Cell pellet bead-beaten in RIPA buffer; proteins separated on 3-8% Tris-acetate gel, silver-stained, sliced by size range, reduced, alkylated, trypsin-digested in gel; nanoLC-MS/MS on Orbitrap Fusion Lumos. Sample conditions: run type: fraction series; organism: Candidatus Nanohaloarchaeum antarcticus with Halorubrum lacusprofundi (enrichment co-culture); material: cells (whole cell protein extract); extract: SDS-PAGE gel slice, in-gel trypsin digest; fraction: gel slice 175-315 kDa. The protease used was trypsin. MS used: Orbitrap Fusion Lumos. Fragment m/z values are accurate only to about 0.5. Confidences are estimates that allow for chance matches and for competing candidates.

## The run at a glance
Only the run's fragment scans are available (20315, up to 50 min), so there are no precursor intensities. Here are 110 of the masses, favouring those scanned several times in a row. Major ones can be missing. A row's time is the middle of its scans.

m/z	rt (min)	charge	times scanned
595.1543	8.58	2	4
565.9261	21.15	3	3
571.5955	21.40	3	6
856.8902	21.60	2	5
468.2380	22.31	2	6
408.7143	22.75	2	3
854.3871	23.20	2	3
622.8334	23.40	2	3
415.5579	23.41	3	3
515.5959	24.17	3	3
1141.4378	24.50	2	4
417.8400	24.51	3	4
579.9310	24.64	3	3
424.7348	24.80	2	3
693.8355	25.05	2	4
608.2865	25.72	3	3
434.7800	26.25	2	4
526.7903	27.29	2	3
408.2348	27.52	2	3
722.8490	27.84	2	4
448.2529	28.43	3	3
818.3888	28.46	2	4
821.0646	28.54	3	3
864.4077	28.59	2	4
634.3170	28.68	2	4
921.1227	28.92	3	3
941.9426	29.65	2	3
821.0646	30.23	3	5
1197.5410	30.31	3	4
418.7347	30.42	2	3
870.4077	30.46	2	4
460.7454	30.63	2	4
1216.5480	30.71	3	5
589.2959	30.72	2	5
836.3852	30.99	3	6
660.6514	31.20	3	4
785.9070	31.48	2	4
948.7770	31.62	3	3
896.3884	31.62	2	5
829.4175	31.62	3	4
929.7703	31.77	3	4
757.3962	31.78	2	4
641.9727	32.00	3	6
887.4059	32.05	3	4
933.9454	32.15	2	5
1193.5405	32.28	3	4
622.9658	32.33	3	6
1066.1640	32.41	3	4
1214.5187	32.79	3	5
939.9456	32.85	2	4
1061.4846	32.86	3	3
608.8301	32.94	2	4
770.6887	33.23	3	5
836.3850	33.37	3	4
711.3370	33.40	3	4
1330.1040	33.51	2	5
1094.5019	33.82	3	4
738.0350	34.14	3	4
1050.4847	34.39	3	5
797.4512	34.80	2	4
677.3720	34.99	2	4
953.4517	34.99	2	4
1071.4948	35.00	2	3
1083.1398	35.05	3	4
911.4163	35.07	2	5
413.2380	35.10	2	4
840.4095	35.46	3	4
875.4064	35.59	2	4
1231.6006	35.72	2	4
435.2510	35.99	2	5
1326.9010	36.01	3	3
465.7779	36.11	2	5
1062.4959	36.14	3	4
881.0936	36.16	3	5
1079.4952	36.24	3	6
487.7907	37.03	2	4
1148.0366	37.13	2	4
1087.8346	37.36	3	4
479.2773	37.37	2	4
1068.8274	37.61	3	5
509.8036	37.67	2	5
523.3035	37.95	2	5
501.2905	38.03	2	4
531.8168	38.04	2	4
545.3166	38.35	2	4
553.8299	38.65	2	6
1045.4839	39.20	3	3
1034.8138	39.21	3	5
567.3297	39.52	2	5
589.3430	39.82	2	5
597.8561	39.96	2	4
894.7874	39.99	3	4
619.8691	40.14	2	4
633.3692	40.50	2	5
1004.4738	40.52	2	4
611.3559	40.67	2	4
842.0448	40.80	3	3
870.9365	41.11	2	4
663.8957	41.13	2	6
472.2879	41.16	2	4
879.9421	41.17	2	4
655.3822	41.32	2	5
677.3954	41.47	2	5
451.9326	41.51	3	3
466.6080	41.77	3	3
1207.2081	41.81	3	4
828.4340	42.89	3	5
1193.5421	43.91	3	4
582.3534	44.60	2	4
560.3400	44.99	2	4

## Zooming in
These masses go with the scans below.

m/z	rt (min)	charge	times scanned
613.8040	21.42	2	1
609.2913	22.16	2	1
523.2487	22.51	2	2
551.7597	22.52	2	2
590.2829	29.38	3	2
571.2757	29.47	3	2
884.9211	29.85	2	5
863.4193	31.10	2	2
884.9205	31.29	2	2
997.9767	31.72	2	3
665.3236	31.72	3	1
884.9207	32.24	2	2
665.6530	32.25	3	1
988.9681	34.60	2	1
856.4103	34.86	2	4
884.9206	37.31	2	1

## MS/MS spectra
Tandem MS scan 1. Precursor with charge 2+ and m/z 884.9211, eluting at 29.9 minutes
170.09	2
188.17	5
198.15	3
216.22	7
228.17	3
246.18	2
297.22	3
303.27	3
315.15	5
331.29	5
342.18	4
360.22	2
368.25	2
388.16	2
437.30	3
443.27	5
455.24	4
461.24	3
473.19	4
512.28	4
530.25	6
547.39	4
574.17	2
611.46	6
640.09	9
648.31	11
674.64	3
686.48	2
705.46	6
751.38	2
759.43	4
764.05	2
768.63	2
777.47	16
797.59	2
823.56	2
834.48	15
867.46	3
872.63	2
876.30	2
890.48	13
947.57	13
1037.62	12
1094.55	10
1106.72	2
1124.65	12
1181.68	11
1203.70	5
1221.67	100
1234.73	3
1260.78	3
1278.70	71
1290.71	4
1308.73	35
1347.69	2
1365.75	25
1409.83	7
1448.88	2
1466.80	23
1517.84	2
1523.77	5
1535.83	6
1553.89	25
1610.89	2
ID: (+57.02)-SASGTSPSFIETSEGVR (0.65)
Peak annotations:
| m/z | ion |
|---|---|
| 1221.67 | y11 |
| 1308.73 | y12 |
| 1553.89 | y15 |
| 1466.80 | y14 |
| 777.47 | y7 |
| 890.48 | y8 |
| 1037.62 | y9 |
| 1124.65 | y10 |
| 648.31 | y6 |
| 1409.83 | y13 |
| 216.22 | b2 |
| 611.46 | y11++ |
| 705.46 | y13++ |
| 1535.83 | y15-H2O |
| 188.17 | a2 |
| 1203.70 | y11-H2O |
| 331.29 | y3 |
| 547.39 | y5 |
| 759.43 | y7-H2O |
| 1290.71 | y12-H2O |
| 342.18 | b4-H2O |
| 461.24 | b5 |
| 303.27 | b3 |
| 198.15 | b2-H2O |
| 1106.72 | y10-H2O |
| 1448.88 | y14-H2O |
| 872.63 | y8-H2O |
| 360.22 | b4 |

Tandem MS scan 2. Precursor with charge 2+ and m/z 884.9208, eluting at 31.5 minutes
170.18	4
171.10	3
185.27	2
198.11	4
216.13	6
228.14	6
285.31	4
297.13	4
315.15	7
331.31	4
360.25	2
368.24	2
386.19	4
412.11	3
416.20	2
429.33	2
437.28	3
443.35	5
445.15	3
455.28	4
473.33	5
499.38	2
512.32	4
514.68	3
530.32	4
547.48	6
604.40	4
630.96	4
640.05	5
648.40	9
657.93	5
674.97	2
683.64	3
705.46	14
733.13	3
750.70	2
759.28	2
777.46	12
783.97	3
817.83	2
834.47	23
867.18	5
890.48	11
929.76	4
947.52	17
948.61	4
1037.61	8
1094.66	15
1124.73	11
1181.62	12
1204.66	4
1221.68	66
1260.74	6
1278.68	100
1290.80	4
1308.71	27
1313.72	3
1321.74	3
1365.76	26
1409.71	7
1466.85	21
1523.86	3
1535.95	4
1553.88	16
ID: (+57.02)-SASGTSPSFIETSEGVR (0.50); or SASGTSPSFIE(+57.02)TSEGVR (0.10); or SASGTSPSFIETSE(+57.02)GVR (0.10)
Peak annotations under the best match:
| m/z | ion |
|---|---|
| 1221.68 | y11 |
| 1308.71 | y12 |
| 1466.85 | y14 |
| 1553.88 | y15 |
| 705.46 | y13++ |
| 777.46 | y7 |
| 890.48 | y8 |
| 1124.73 | y10 |
| 648.40 | y6 |
| 1037.61 | y9 |
| 1409.71 | y13 |
| 216.13 | b2 |
| 547.48 | y5 |
| 1535.95 | y15-H2O |
| 198.11 | b2-H2O |
| 331.31 | y3 |
| 1290.80 | y12-H2O |
| 285.31 | b3-H2O |
| 360.25 | b4 |

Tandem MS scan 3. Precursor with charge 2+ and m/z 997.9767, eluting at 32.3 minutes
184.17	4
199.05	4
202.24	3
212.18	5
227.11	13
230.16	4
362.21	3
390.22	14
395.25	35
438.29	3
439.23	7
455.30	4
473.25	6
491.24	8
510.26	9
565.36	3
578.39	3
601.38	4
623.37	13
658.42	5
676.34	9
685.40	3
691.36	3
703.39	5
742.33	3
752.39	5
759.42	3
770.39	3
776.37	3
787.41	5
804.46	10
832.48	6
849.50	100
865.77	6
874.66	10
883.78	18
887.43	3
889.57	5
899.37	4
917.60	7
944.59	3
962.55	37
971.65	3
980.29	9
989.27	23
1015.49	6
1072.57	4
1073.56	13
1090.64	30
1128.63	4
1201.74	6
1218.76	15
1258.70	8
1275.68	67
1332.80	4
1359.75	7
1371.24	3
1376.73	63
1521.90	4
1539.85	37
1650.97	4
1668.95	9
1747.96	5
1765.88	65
ID: QTPEYTGQQLPELN(+0.98)GYR (0.99)
Peak annotations:
| m/z | ion |
|---|---|
| 849.50 | y7 |
| 1275.68 | y11 |
| 1765.88 | y15 |
| 1376.73 | y12 |
| 962.55 | y8 |
| 1539.85 | y13 |
| 395.25 | y3 |
| 1090.64 | y9 |
| 989.27 | prec-H2O++ |
| 883.78 | y15++ |
| 1218.76 | y10 |
| 623.37 | y5 |
| 1073.56 | y9-NH3 |
| 874.66 | y15-H2O++ |
| 510.26 | y4 |
| 1668.95 | y14 |
| 1258.70 | y11-NH3 |
| 1359.75 | y12-NH3 |
| 439.23 | b4-NH3 |
| 1201.74 | y10-NH3 |
| 832.48 | y7-NH3 |
| 1015.49 | b9-H2O |
| 212.18 | b2-H2O |
| 703.39 | b6-NH3 |
| 752.39 | y6 |
| 1747.96 | y15-H2O |
| 230.16 | b2 |
| 1128.63 | b10-H2O |
| 1650.97 | y14-H2O |
| 601.38 | b5-H2O |
| 1521.90 | y13-H2O |
| 1072.57 | y9-H2O |
| 759.42 | b7-H2O |
| 438.29 | b4-H2O |
| 944.59 | y8-H2O |
| 770.39 | y13++ |
| 202.24 | a2 |
| 887.43 | b8-H2O |

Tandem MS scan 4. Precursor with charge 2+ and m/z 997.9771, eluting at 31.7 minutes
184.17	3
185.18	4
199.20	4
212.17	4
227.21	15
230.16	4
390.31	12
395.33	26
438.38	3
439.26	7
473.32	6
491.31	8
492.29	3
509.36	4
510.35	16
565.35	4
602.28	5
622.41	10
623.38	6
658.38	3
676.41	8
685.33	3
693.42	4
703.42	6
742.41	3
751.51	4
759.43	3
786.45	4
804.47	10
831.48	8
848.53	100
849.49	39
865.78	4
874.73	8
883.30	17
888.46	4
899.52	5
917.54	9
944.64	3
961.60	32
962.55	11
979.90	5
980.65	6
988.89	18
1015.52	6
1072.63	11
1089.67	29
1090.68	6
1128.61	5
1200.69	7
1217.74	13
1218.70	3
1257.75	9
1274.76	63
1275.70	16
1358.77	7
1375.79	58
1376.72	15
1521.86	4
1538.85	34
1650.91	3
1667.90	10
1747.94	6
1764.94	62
ID: QTPEYTGQQLPELNGYR with an M+1 precursor (0.90)
Peak annotations:
| m/z | ion |
|---|---|
| 848.53 | y7 |
| 1274.76 | y11 |
| 1764.94 | y15 |
| 1375.79 | y12 |
| 849.49 | y7 13C |
| 1538.85 | y13 |
| 961.60 | y8 |
| 1089.67 | y9 |
| 395.33 | y3 |
| 988.89 | prec-H2O++ |
| 883.30 | y15++ |
| 1275.70 | y11 13C |
| 1376.72 | y12 13C |
| 1217.74 | y10 |
| 962.55 | y8 13C |
| 1072.63 | y9-NH3 |
| 622.41 | y5 |
| 1667.90 | y14 |
| 1257.75 | y11-NH3 |
| 831.48 | y7-NH3 |
| 491.31 | y4-H2O |
| 439.26 | b4-NH3 |
| 1358.77 | y12-NH3 |
| 1200.69 | y10-NH3 |
| 1090.68 | y9 13C |
| 703.42 | b6-NH3 |
| 1747.94 | y15-NH3 |
| 1015.52 | b9-H2O |
| 1128.61 | b10-H2O |
| 602.28 | b5-NH3 |
| 888.46 | b8-NH3 |
| 212.17 | b2-H2O |
| 509.36 | y4 |
| 230.16 | b2 |
| 1521.86 | y13-NH3 |
| 751.51 | y6 |
| 438.38 | b4-H2O |
| 1218.70 | y10 13C |
| 759.43 | b7-H2O |
| 944.64 | y8-NH3 |
| 1650.91 | y14-NH3 |

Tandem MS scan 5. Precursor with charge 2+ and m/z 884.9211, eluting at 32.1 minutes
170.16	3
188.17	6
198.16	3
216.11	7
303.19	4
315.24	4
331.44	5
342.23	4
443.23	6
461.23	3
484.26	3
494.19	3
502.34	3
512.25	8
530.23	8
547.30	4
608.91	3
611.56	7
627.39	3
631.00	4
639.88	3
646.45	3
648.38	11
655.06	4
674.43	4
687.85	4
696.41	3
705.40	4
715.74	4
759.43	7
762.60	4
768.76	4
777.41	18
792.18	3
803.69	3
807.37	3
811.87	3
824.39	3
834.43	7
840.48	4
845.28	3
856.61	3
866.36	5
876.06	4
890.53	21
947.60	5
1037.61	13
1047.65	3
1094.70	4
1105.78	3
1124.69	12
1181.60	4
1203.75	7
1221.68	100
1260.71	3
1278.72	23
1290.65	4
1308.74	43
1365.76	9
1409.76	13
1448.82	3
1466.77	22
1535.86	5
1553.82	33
ID: no peptide assigned

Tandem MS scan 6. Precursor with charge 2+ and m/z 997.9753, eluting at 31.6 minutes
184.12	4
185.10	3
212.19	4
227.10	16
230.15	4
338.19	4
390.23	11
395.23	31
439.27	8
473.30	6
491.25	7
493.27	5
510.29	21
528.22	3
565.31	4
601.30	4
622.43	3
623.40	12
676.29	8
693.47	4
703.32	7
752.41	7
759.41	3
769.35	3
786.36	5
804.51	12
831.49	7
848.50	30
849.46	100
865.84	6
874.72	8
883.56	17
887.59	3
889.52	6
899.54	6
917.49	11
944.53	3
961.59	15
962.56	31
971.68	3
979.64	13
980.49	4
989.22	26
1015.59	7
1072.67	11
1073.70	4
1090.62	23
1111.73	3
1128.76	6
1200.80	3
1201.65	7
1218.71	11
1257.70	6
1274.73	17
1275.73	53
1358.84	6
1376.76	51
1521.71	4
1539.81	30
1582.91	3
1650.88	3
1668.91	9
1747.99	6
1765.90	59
The same precursor as scan 3. Shared peaks include scan 3's y9, y10, y11, y12, y13, y14, y15 and y15++.
ID: QTPEYTGQQLPELN(+0.98)GYR (0.99)
Peak annotations:
| m/z | ion |
|---|---|
| 849.46 | y7 |
| 1765.90 | y15 |
| 1275.73 | y11 |
| 1376.76 | y12 |
| 962.56 | y8 |
| 395.23 | y3 |
| 1539.81 | y13 |
| 989.22 | prec-H2O++ |
| 1090.62 | y9 |
| 510.29 | y4 |
| 883.56 | y15++ |
| 623.40 | y5 |
| 1218.71 | y10 |
| 1072.67 | y9-H2O |
| 1668.91 | y14 |
| 439.27 | b4-NH3 |
| 874.72 | y15-H2O++ |
| 752.41 | y6 |
| 1015.59 | b9-H2O |
| 703.32 | b6-NH3 |
| 1201.65 | y10-NH3 |
| 831.49 | y7-H2O |
| 1257.70 | y11-H2O |
| 1358.84 | y12-H2O |
| 1747.99 | y15-H2O |
| 493.27 | y4-NH3 |
| 230.15 | b2 |
| 601.30 | b5-H2O |
| 1521.71 | y13-H2O |
| 1073.70 | y9-H2O 13C |
| 212.19 | b2-H2O |
| 338.19 | y2 |
| 759.41 | b7-H2O |
| 1582.91 | b14-H2O |
| 1650.88 | y14-H2O |
| 944.53 | y8-H2O |
| 1200.80 | y10-H2O |
| 887.59 | b8-H2O |

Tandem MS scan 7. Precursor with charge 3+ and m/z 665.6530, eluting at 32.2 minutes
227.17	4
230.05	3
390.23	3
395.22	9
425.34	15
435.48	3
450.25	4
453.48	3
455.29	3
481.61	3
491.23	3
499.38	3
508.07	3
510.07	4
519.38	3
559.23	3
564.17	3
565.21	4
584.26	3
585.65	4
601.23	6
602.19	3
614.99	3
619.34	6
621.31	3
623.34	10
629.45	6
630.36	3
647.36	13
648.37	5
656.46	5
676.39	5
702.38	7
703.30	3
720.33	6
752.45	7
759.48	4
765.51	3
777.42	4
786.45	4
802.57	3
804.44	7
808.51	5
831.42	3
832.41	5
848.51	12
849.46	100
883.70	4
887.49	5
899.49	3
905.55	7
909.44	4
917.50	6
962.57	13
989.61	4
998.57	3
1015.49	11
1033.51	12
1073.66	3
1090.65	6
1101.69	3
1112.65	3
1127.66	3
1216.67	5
The same neutral mass as scan 6, at another charge. Recurring here: that scan's y3, y5, y6, y7, y8 and y9.
ID: QTPEYTGQQLPELN(+0.98)GYR (0.98)
Peak annotations:
| m/z | ion |
|---|---|
| 849.46 | y7 |
| 425.34 | y7++ |
| 962.57 | y8 |
| 1033.51 | b9 |
| 1015.49 | b9-H2O |
| 623.34 | y5 |
| 395.22 | y3 |
| 702.38 | b6-H2O |
| 752.45 | y6 |
| 905.55 | b8 |
| 1090.65 | y9 |
| 619.34 | b5 |
| 720.33 | b6 |
| 832.41 | y7-NH3 |
| 887.49 | b8-H2O |
| 759.48 | b7-H2O |
| 777.42 | b7 |
| 831.42 | y7-H2O |

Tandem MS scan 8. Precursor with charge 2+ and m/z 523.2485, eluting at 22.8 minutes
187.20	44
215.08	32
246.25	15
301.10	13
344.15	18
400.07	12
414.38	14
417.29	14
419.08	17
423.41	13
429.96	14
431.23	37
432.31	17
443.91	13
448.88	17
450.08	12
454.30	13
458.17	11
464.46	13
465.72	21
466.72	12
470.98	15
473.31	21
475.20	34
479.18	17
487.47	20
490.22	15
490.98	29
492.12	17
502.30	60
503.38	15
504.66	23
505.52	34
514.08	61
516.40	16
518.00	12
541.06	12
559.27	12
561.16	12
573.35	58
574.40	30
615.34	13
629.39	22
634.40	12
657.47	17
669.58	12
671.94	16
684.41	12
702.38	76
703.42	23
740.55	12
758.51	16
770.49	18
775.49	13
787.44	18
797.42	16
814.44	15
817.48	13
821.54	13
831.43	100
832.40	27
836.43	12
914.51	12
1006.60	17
ID: DVEEAAANAR (0.99)
Peak annotations:
| m/z | ion |
|---|---|
| 831.43 | y8 |
| 702.38 | y7 |
| 514.08 | prec-H2O++ |
| 502.30 | y5 |
| 573.35 | y6 |
| 187.20 | a2 |
| 431.23 | y4 |
| 215.08 | b2 |
| 832.40 | y8 13C |
| 703.42 | y7 13C |
| 473.31 | b4 |
| 465.72 | y9++ |
| 344.15 | b3 |
| 503.38 | y5 13C |
| 246.25 | y2 |
| 615.34 | b6 |
| 684.41 | y7-H2O |

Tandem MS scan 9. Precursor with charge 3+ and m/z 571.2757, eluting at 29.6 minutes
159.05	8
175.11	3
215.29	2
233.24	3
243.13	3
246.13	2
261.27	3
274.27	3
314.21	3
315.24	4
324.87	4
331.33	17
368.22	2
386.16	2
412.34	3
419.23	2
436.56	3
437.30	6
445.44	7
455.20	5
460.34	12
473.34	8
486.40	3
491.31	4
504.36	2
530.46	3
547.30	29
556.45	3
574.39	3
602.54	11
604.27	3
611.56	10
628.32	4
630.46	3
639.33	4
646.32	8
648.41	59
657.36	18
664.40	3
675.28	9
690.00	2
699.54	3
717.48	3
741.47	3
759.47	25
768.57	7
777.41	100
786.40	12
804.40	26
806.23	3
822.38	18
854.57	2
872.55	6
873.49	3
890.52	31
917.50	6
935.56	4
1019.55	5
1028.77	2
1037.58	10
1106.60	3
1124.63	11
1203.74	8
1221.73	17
ID: SASGTSPSFIETSEGVR (0.99)
Peak annotations:
| m/z | ion |
|---|---|
| 777.41 | y7 |
| 648.41 | y6 |
| 890.52 | y8 |
| 547.30 | y5 |
| 759.47 | y7-H2O |
| 822.38 | b9 |
| 657.36 | b8-H2O |
| 1221.73 | y11 |
| 331.33 | y3 |
| 460.34 | y4 |
| 1124.63 | y10 |
| 602.54 | y11-H2O++ |
| 611.56 | y11++ |
| 1037.58 | y9 |
| 675.28 | b8 |
| 473.34 | b6-H2O |
| 159.05 | b2 |
| 872.55 | y8-H2O |
| 917.50 | b10-H2O |
| 1019.55 | y9-H2O |
| 935.56 | b10 |
| 324.87 | y6++ |
| 491.31 | b6 |
| 1106.60 | y10-H2O |
| 574.39 | b12-H2O++ |
| 630.46 | y6-H2O |
| 175.11 | y1 |
| 274.27 | y2 |
| 314.21 | y3-NH3 |
| 246.13 | b3 |
| 386.16 | b5-H2O |

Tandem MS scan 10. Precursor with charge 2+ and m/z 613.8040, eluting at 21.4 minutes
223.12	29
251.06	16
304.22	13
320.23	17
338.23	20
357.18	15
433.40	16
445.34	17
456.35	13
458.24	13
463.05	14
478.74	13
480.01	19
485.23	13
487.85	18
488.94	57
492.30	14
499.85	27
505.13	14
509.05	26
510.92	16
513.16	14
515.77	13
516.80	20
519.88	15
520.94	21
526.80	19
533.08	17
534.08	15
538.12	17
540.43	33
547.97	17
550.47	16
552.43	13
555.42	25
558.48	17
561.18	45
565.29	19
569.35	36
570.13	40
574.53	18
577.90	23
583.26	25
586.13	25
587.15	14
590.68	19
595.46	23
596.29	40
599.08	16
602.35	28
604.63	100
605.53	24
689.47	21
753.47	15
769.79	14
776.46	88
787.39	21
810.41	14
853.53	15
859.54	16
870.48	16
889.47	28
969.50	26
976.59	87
ID: SYSISQKEER (0.99)
Peak annotations:
| m/z | ion |
|---|---|
| 604.63 | prec-H2O++ |
| 776.46 | y6 |
| 976.59 | y8 |
| 488.94 | y8++ |
| 561.18 | y4 |
| 223.12 | a2 |
| 889.47 | y7 |
| 689.47 | y5 |
| 338.23 | b3 |
| 445.34 | y7++ |
| 538.12 | b5 |
| 320.23 | b3-H2O |
| 251.06 | b2 |
| 433.40 | y3 or b4-H2O |
| 304.22 | y2 |

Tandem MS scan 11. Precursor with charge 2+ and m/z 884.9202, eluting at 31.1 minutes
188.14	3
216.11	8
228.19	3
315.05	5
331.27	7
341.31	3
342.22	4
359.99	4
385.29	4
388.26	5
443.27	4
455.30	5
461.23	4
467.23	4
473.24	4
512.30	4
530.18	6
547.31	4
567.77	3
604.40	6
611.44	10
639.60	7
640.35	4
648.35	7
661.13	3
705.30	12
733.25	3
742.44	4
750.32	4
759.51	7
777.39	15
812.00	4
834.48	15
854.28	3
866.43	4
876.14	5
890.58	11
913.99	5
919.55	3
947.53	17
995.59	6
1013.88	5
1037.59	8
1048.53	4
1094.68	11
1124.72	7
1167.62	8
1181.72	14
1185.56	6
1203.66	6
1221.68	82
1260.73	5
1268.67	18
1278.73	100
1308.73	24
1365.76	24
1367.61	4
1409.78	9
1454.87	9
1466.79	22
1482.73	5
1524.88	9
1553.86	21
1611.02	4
Against scan 9, this peptide measures about 57.02 Da heavier. The peaks in common include that scan's y5, y6, y7, y8, y9, y10, y11 and y11++. Moved by the same mass: that scan's b2 to 216.11.
ID: (+57.02)-SASGTSPSFIETSEGVR (0.65)
Peak annotations:
| m/z | ion |
|---|---|
| 1221.68 | y11 |
| 1308.73 | y12 |
| 1466.79 | y14 |
| 1553.86 | y15 |
| 777.39 | y7 |
| 705.30 | y13++ |
| 890.58 | y8 |
| 611.44 | y11++ |
| 1409.78 | y13 |
| 1037.59 | y9 |
| 216.11 | b2 |
| 648.35 | y6 |
| 331.27 | y3 |
| 759.51 | y7-H2O |
| 1124.72 | y10 |
| 1203.66 | y11-H2O |
| 876.14 | prec-H2O++ |
| 342.22 | b4-H2O |
| 547.31 | y5 |
| 461.23 | b5 |
| 188.14 | a2 |

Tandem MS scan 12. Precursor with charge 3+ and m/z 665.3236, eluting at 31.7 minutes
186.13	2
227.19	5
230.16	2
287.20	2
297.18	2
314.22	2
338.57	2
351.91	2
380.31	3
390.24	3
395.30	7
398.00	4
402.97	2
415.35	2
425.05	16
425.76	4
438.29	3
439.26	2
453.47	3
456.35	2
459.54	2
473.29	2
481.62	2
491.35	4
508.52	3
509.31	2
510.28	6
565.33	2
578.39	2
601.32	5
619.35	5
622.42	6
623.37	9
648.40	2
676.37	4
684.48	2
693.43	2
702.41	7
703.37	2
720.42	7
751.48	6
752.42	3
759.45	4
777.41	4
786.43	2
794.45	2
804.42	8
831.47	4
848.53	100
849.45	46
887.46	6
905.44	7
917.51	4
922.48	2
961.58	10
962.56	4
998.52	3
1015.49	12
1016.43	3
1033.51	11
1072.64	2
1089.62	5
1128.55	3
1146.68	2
Against scan 7, this peptide measures about 0.99 Da lighter. The peaks in common include scan 7's b5, b6, b7, b8, b9, y3 and y7++.
ID: QTPEYTGQQLPELNGYR (0.99)
Peak annotations:
| m/z | ion |
|---|---|
| 848.53 | y7 |
| 849.45 | y7 13C |
| 425.05 | y7++ |
| 1015.49 | b9-H2O |
| 1033.51 | b9 |
| 961.58 | y8 |
| 395.30 | y3 |
| 720.42 | b6 |
| 702.41 | b6-H2O |
| 905.44 | b8 |
| 887.46 | b8-H2O |
| 751.48 | y6 |
| 1089.62 | y9 |
| 619.35 | b5 |
| 601.32 | b5-H2O |
| 962.56 | y8 13C |
| 831.47 | y7-NH3 |
| 777.41 | b7 |
| 759.45 | b7-H2O |
| 491.35 | y4-H2O |
| 1016.43 | b9-H2O 13C |
| 453.47 | b8++ |
| 752.42 | y6 13C |
| 438.29 | b4-H2O |
| 1146.68 | b10 |
| 230.16 | b2 |

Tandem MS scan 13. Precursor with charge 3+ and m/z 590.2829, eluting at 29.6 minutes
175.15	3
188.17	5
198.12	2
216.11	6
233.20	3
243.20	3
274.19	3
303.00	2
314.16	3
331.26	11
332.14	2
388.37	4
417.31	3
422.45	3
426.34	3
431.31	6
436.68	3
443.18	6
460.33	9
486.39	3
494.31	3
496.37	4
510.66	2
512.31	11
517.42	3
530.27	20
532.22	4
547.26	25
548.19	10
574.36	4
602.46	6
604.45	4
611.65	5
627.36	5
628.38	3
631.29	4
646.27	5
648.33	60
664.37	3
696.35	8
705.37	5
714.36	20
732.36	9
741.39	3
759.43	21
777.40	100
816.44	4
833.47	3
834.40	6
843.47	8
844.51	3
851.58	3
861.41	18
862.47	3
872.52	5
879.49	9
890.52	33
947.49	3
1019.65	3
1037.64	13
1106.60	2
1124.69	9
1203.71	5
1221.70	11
Against scan 9, the neutral mass is about 57.02 Da heavier. Recurring here: that scan's y4, y5, y6, y7, y8, y9, y10 and y11. Moved by the same mass: that scan's b2 to 216.11, b8 to 732.36, b9 to 879.49.
ID: (+57.02)-SASGTSPSFIETSEGVR (0.70)
Peak annotations:
| m/z | ion |
|---|---|
| 777.40 | y7 |
| 648.33 | y6 |
| 890.52 | y8 |
| 547.26 | y5 |
| 759.43 | y7-H2O |
| 714.36 | b8-H2O |
| 530.27 | b6-H2O or y5-NH3 |
| 861.41 | b9-H2O |
| 1037.64 | y9 |
| 331.26 | y3 |
| 1221.70 | y11 |
| 460.33 | y4 |
| 732.36 | b8 |
| 1124.69 | y10 |
| 879.49 | b9 |
| 216.11 | b2 |
| 188.17 | a2 |
| 872.52 | y8-H2O |
| 705.37 | y13++ |
| 627.36 | b7-H2O |
| 862.47 | b9-H2O 13C |
| 274.19 | y2 |
| 175.15 | y1 |
| 198.12 | b2-H2O |
| 1106.60 | y10-H2O |

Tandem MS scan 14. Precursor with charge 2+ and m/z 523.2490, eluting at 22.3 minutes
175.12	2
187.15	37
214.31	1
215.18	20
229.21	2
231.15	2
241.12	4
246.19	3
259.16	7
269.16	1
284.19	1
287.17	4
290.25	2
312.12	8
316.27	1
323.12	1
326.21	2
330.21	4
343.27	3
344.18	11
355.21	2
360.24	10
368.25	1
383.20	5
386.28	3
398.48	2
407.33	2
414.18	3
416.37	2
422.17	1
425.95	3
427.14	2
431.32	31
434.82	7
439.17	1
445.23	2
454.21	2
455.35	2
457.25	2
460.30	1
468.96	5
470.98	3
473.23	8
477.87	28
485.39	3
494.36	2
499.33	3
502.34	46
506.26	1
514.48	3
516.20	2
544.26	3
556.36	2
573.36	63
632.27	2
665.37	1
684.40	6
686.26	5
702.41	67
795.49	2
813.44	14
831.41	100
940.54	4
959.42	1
Same precursor as scan 8 and at about the same time. The peaks in common include that scan's b3, b4, y2, y4, y5, y6, y7 and y8.
ID: DVEEAAANAR (0.99)
Peak annotations:
| m/z | ion |
|---|---|
| 831.41 | y8 |
| 702.41 | y7 |
| 573.36 | y6 |
| 502.34 | y5 |
| 187.15 | a2 |
| 431.32 | y4 |
| 215.18 | b2 |
| 813.44 | y8-H2O |
| 344.18 | b3 |
| 360.24 | y3 |
| 473.23 | b4 |
| 684.40 | y7-H2O |
| 686.26 | b7 |
| 287.17 | y6++ |
| 514.48 | prec-H2O++ |
| 414.18 | y4-NH3 |
| 544.26 | b5 |
| 246.19 | y2 |
| 485.39 | y5-NH3 |
| 175.12 | y1 |
| 455.35 | b4-H2O |
| 326.21 | b3-H2O |

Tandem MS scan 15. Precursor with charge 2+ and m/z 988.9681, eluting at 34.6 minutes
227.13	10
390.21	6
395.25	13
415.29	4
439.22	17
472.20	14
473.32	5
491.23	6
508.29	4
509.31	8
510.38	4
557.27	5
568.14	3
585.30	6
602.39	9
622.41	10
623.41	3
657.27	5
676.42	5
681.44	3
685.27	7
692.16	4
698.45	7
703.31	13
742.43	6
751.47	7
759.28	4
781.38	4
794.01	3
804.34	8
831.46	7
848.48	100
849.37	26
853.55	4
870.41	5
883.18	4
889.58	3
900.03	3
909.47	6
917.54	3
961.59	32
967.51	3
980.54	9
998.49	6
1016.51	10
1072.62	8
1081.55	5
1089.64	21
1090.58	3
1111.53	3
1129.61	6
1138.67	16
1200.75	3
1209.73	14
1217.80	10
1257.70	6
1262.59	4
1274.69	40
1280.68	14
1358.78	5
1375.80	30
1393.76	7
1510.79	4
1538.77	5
Relative to scan 12, the neutral mass is about 17.03 Da lighter. Recurring here: scan 12's y3, y6, y7, y8 and y9. Moved by the same mass: scan 12's b5 to 602.39, b6 to 703.31, b9 to 1016.51, b10 to 1129.61.
ID: (-17.03)-QTPEYTGQQLPELNGYR (0.99)
Peak annotations:
| m/z | ion |
|---|---|
| 848.48 | y7 |
| 1274.69 | y11 |
| 961.59 | y8 |
| 1375.80 | y12 |
| 849.37 | y7 13C |
| 1089.64 | y9 |
| 439.22 | b4 |
| 1209.73 | b11-NH3 |
| 703.31 | b6 |
| 395.25 | y3 |
| 622.41 | y5 |
| 1217.80 | y10 |
| 1016.51 | b9 |
| 602.39 | b5 |
| 1072.62 | y9-NH3 |
| 509.31 | y4 |
| 831.46 | y7-NH3 |
| 685.27 | b6-H2O |
| 751.47 | y6 |
| 1257.70 | y11-NH3 |
| 491.23 | y4-H2O |
| 742.43 | b7-H2O |
| 585.30 | b5-NH3 |
| 998.49 | b9-H2O |
| 1129.61 | b10 |
| 1538.77 | y13 |
| 1358.78 | y12-NH3 |
| 870.41 | b8-H2O |
| 883.18 | y15++ |
| 1090.58 | y9 13C |
| 1200.75 | y10-NH3 |
| 623.41 | y5 13C |
| 1111.53 | b10-H2O |

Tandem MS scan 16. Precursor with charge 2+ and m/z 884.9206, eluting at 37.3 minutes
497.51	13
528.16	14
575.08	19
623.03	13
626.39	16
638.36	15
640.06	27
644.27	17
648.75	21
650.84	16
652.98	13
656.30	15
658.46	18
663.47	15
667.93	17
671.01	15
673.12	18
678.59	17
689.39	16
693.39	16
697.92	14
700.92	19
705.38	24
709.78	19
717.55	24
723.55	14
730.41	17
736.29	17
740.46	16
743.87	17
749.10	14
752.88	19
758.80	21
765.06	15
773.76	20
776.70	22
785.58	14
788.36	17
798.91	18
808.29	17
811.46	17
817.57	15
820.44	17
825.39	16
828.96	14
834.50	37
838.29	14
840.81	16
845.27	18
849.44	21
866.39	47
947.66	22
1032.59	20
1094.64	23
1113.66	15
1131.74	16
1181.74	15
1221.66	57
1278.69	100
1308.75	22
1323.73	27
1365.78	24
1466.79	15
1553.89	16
Compared with scan 9, the neutral mass is about 57.02 Da heavier. Shifted by that mass: scan 9's y6 to 705.38, y7 to 834.50, y8 to 947.66, y9 to 1094.64, y10 to 1181.74.
ID: SASGTSPSFIETSE(+57.02)GVR (0.55); or SASGTSPSFIE(+57.02)TSEGVR (0.15)
Peak annotations under the best match:
| m/z | ion |
|---|---|
| 1278.69 | y11 |
| 834.50 | y7 |
| 640.06 | y11++ |
| 1365.78 | y12 |
| 705.38 | y6 |
| 1094.64 | y9 |
| 947.66 | y8 |
| 1466.79 | y13 |
| 1181.74 | y10 |

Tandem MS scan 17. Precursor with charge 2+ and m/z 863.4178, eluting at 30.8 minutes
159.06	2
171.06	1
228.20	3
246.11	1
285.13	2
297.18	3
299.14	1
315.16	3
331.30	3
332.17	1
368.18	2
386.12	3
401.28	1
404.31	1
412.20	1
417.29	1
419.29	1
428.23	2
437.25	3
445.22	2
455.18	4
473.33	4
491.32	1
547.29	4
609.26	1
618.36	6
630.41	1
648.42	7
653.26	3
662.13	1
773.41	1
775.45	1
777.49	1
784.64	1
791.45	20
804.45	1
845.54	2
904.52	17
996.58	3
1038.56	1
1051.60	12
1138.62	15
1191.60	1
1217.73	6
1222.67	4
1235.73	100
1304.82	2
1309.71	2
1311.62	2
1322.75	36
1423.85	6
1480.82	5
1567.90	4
Against scan 9, this peptide measures about 14.02 Da heavier. The peaks in common include that scan's b6, y3, y5 and y6. Moved by the same mass: that scan's y7 to 791.45, y8 to 904.52, y9 to 1051.60, y10 to 1138.62, y11 to 1235.73.
ID: SASGTSPSFIE(+14.02)TSEGVR (0.90)
Peak annotations:
| m/z | ion |
|---|---|
| 1235.73 | y11 |
| 1322.75 | y12 |
| 791.45 | y7 |
| 904.52 | y8 |
| 1138.62 | y10 |
| 1051.60 | y9 |
| 648.42 | y6 |
| 1423.85 | y13 |
| 1217.73 | y11-H2O |
| 618.36 | y11++ |
| 1480.82 | y14 |
| 1567.90 | y15 |
| 473.33 | b6-H2O |
| 547.29 | y5 |
| 228.20 | b3-H2O |
| 331.30 | y3 |
| 386.12 | b5-H2O |
| 491.32 | b6 |
| 804.45 | b9-H2O |

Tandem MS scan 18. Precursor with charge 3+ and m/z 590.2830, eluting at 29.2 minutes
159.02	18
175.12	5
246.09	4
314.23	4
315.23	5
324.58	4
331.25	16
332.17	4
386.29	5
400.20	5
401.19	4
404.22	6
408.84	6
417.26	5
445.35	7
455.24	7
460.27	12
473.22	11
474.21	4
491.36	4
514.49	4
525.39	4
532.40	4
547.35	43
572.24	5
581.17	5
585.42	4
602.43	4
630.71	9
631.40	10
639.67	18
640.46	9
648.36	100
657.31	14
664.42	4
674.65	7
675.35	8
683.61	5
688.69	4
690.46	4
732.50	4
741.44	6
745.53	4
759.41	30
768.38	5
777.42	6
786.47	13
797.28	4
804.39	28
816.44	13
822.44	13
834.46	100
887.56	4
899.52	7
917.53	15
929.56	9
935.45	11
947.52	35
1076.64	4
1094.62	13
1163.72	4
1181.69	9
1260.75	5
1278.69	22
Against scan 9, the neutral mass is about 57.02 Da heavier. The peaks in common include that scan's b8, b9, b10, y1, y3, y4, y5 and y6. Moved by the same mass: scan 9's y7 to 834.46, y8 to 947.52, y9 to 1094.62, y10 to 1181.69, y11 to 1278.69.
ID: SASGTSPSFIE(+57.02)TSEGVR (0.90)
Peak annotations:
| m/z | ion |
|---|---|
| 648.36 | y6 |
| 834.46 | y7 |
| 547.35 | y5 |
| 947.52 | y8 |
| 804.39 | b9-H2O |
| 1278.69 | y11 |
| 639.67 | y11++ |
| 159.02 | b2 |
| 331.25 | y3 |
| 917.53 | b10-H2O |
| 657.31 | b8-H2O |
| 816.44 | y7-H2O |
| 822.44 | b9 |
| 1094.62 | y9 |
| 460.27 | y4 |
| 935.45 | b10 |
| 473.22 | b6-H2O |
| 1181.69 | y10 |
| 929.56 | y8-H2O |
| 675.35 | b8 |
| 404.22 | b5 |
| 386.29 | b5-H2O |
| 683.61 | y12++ |
| 175.12 | y1 |
| 314.23 | y3-NH3 |
| 246.09 | b3 |
| 491.36 | b6 |

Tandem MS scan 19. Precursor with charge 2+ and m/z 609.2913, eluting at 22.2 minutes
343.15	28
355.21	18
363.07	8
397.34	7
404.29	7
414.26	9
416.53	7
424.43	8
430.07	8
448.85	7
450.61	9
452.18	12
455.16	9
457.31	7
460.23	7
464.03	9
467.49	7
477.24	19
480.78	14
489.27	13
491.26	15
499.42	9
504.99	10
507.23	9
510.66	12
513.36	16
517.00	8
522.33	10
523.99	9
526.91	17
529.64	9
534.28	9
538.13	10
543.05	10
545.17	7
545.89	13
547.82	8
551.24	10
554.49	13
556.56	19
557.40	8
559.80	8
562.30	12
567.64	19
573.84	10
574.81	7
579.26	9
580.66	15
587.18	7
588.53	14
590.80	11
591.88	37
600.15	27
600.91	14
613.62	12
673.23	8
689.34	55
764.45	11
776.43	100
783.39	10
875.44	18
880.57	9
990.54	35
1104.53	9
ID: LNDVSPDGASSR (0.99)
Peak annotations:
| m/z | ion |
|---|---|
| 776.43 | y8 |
| 689.34 | y7 |
| 990.54 | y10 |
| 343.15 | b3 |
| 477.24 | y5 |
| 875.44 | y9 |
| 414.26 | a4 |
| 1104.53 | y11 |
| 460.23 | y5-NH3 |

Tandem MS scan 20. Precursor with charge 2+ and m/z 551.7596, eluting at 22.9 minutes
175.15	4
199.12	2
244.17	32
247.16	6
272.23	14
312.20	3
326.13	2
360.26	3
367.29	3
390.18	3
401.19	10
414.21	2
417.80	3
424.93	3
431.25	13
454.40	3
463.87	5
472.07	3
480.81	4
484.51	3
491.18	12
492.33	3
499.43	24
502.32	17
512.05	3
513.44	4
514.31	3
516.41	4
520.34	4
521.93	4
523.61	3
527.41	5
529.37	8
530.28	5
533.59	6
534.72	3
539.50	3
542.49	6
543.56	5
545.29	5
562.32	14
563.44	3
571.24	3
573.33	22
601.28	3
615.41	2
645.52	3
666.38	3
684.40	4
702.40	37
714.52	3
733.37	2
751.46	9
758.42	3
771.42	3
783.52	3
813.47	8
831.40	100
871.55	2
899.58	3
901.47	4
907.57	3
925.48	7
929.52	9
ID: D(+57.02)VEEAAANAR (0.40); or (+57.02)-DVEEAAANAR (0.30)
Peak annotations under the best match:
| m/z | ion |
|---|---|
| 831.40 | y8 |
| 702.40 | y7 |
| 244.17 | a2 |
| 573.33 | y6 |
| 502.32 | y5 |
| 272.23 | b2 |
| 431.25 | y4 |
| 401.19 | b3 |
| 813.47 | y8-H2O |
| 530.28 | b4 |
| 684.40 | y7-H2O |
| 175.15 | y1 |
| 360.26 | y3 |
| 601.28 | b5 |
| 414.21 | y4-NH3 |

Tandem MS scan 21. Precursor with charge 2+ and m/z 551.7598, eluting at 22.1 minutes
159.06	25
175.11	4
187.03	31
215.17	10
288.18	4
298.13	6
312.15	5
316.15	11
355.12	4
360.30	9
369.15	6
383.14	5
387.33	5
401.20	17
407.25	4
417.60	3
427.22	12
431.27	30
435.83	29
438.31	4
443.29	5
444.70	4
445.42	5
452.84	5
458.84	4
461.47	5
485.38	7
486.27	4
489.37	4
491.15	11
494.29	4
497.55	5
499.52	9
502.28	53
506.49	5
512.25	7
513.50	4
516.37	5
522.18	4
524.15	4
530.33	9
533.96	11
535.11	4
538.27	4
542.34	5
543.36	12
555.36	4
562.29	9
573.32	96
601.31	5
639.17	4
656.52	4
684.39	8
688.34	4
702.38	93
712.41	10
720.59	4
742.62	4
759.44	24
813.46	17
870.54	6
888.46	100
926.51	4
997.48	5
Compared with scan 14, the neutral mass is about 57.02 Da heavier. Recurring here: that scan's b2, y1, y3, y4, y5, y6 and y7. Moved by the same mass: that scan's b3 to 401.20, b4 to 530.33, b5 to 601.31, y8 to 888.46.
ID: DVE(+57.02)EAAANAR (0.75)
Peak annotations:
| m/z | ion |
|---|---|
| 888.46 | y8 |
| 573.32 | y6 |
| 702.38 | y7 |
| 502.28 | y5 |
| 187.03 | a2 |
| 431.27 | y4 |
| 435.83 | y8-H2O++ |
| 401.20 | b3 |
| 215.17 | b2 |
| 530.33 | b4 |
| 360.30 | y3 |
| 684.39 | y7-H2O |
| 512.25 | b4-H2O |
| 601.31 | b5 |
| 383.14 | b3-H2O |
| 444.70 | y8++ |
| 555.36 | y6-H2O |
| 175.11 | y1 |
| 494.29 | y9++ |

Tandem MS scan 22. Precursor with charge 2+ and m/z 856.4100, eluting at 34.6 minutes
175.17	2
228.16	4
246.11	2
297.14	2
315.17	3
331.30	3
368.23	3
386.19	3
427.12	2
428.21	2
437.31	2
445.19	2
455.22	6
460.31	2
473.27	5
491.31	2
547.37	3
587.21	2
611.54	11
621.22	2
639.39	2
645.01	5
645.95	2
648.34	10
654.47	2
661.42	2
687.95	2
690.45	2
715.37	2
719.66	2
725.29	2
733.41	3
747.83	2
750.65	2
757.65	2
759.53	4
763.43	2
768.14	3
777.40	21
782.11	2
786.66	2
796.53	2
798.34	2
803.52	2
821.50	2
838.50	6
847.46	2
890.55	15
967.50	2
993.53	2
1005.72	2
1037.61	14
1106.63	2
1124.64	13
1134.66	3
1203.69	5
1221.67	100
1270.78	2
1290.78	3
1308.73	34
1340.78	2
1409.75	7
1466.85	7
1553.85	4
Same neutral mass as scan 9, in a different charge state, but 5 min later. Recurring here: scan 9's y5, y6, y7, y8, y9, y10, y11 and y11++.
ID: SASGTSPSFIETSEGVR (0.99)
Peak annotations:
| m/z | ion |
|---|---|
| 1221.67 | y11 |
| 1308.73 | y12 |
| 777.40 | y7 |
| 890.55 | y8 |
| 1037.61 | y9 |
| 1124.64 | y10 |
| 611.54 | y11++ |
| 648.34 | y6 |
| 1409.75 | y13 |
| 1466.85 | y14 |
| 473.27 | b6-H2O |
| 1203.69 | y11-H2O |
| 759.53 | y7-H2O |
| 228.16 | b3-H2O |
| 1553.85 | y15 |
| 331.30 | y3 |
| 1290.78 | y12-H2O |
| 547.37 | y5 |
| 386.19 | b5-H2O |
| 1106.63 | y10-H2O |
| 847.46 | prec-H2O++ |
| 175.17 | y1 |
| 491.31 | b6 |
| 460.31 | y4 |

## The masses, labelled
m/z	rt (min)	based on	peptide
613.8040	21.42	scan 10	SYSISQKEER
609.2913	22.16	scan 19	LNDVSPDGASSR
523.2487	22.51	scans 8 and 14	DVEEAAANAR
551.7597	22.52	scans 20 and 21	DVE(+57.02)EAAANAR (uncertain)
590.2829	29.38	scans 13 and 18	SASGTSPSFIE(+57.02)TSEGVR
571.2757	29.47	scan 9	SASGTSPSFIETSEGVR
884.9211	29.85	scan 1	(+57.02)-SASGTSPSFIETSEGVR (uncertain)
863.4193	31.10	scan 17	SASGTSPSFIE(+14.02)TSEGVR
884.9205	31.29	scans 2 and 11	(+57.02)-SASGTSPSFIETSEGVR (uncertain)
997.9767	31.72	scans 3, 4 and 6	QTPEYTGQQLPELN(+0.98)GYR
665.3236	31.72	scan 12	QTPEYTGQQLPELNGYR
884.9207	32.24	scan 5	no label
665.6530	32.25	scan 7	QTPEYTGQQLPELN(+0.98)GYR
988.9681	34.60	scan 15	(-17.03)-QTPEYTGQQLPELNGYR
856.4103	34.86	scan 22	SASGTSPSFIETSEGVR
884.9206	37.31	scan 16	SASGTSPSFIETSE(+57.02)GVR (uncertain)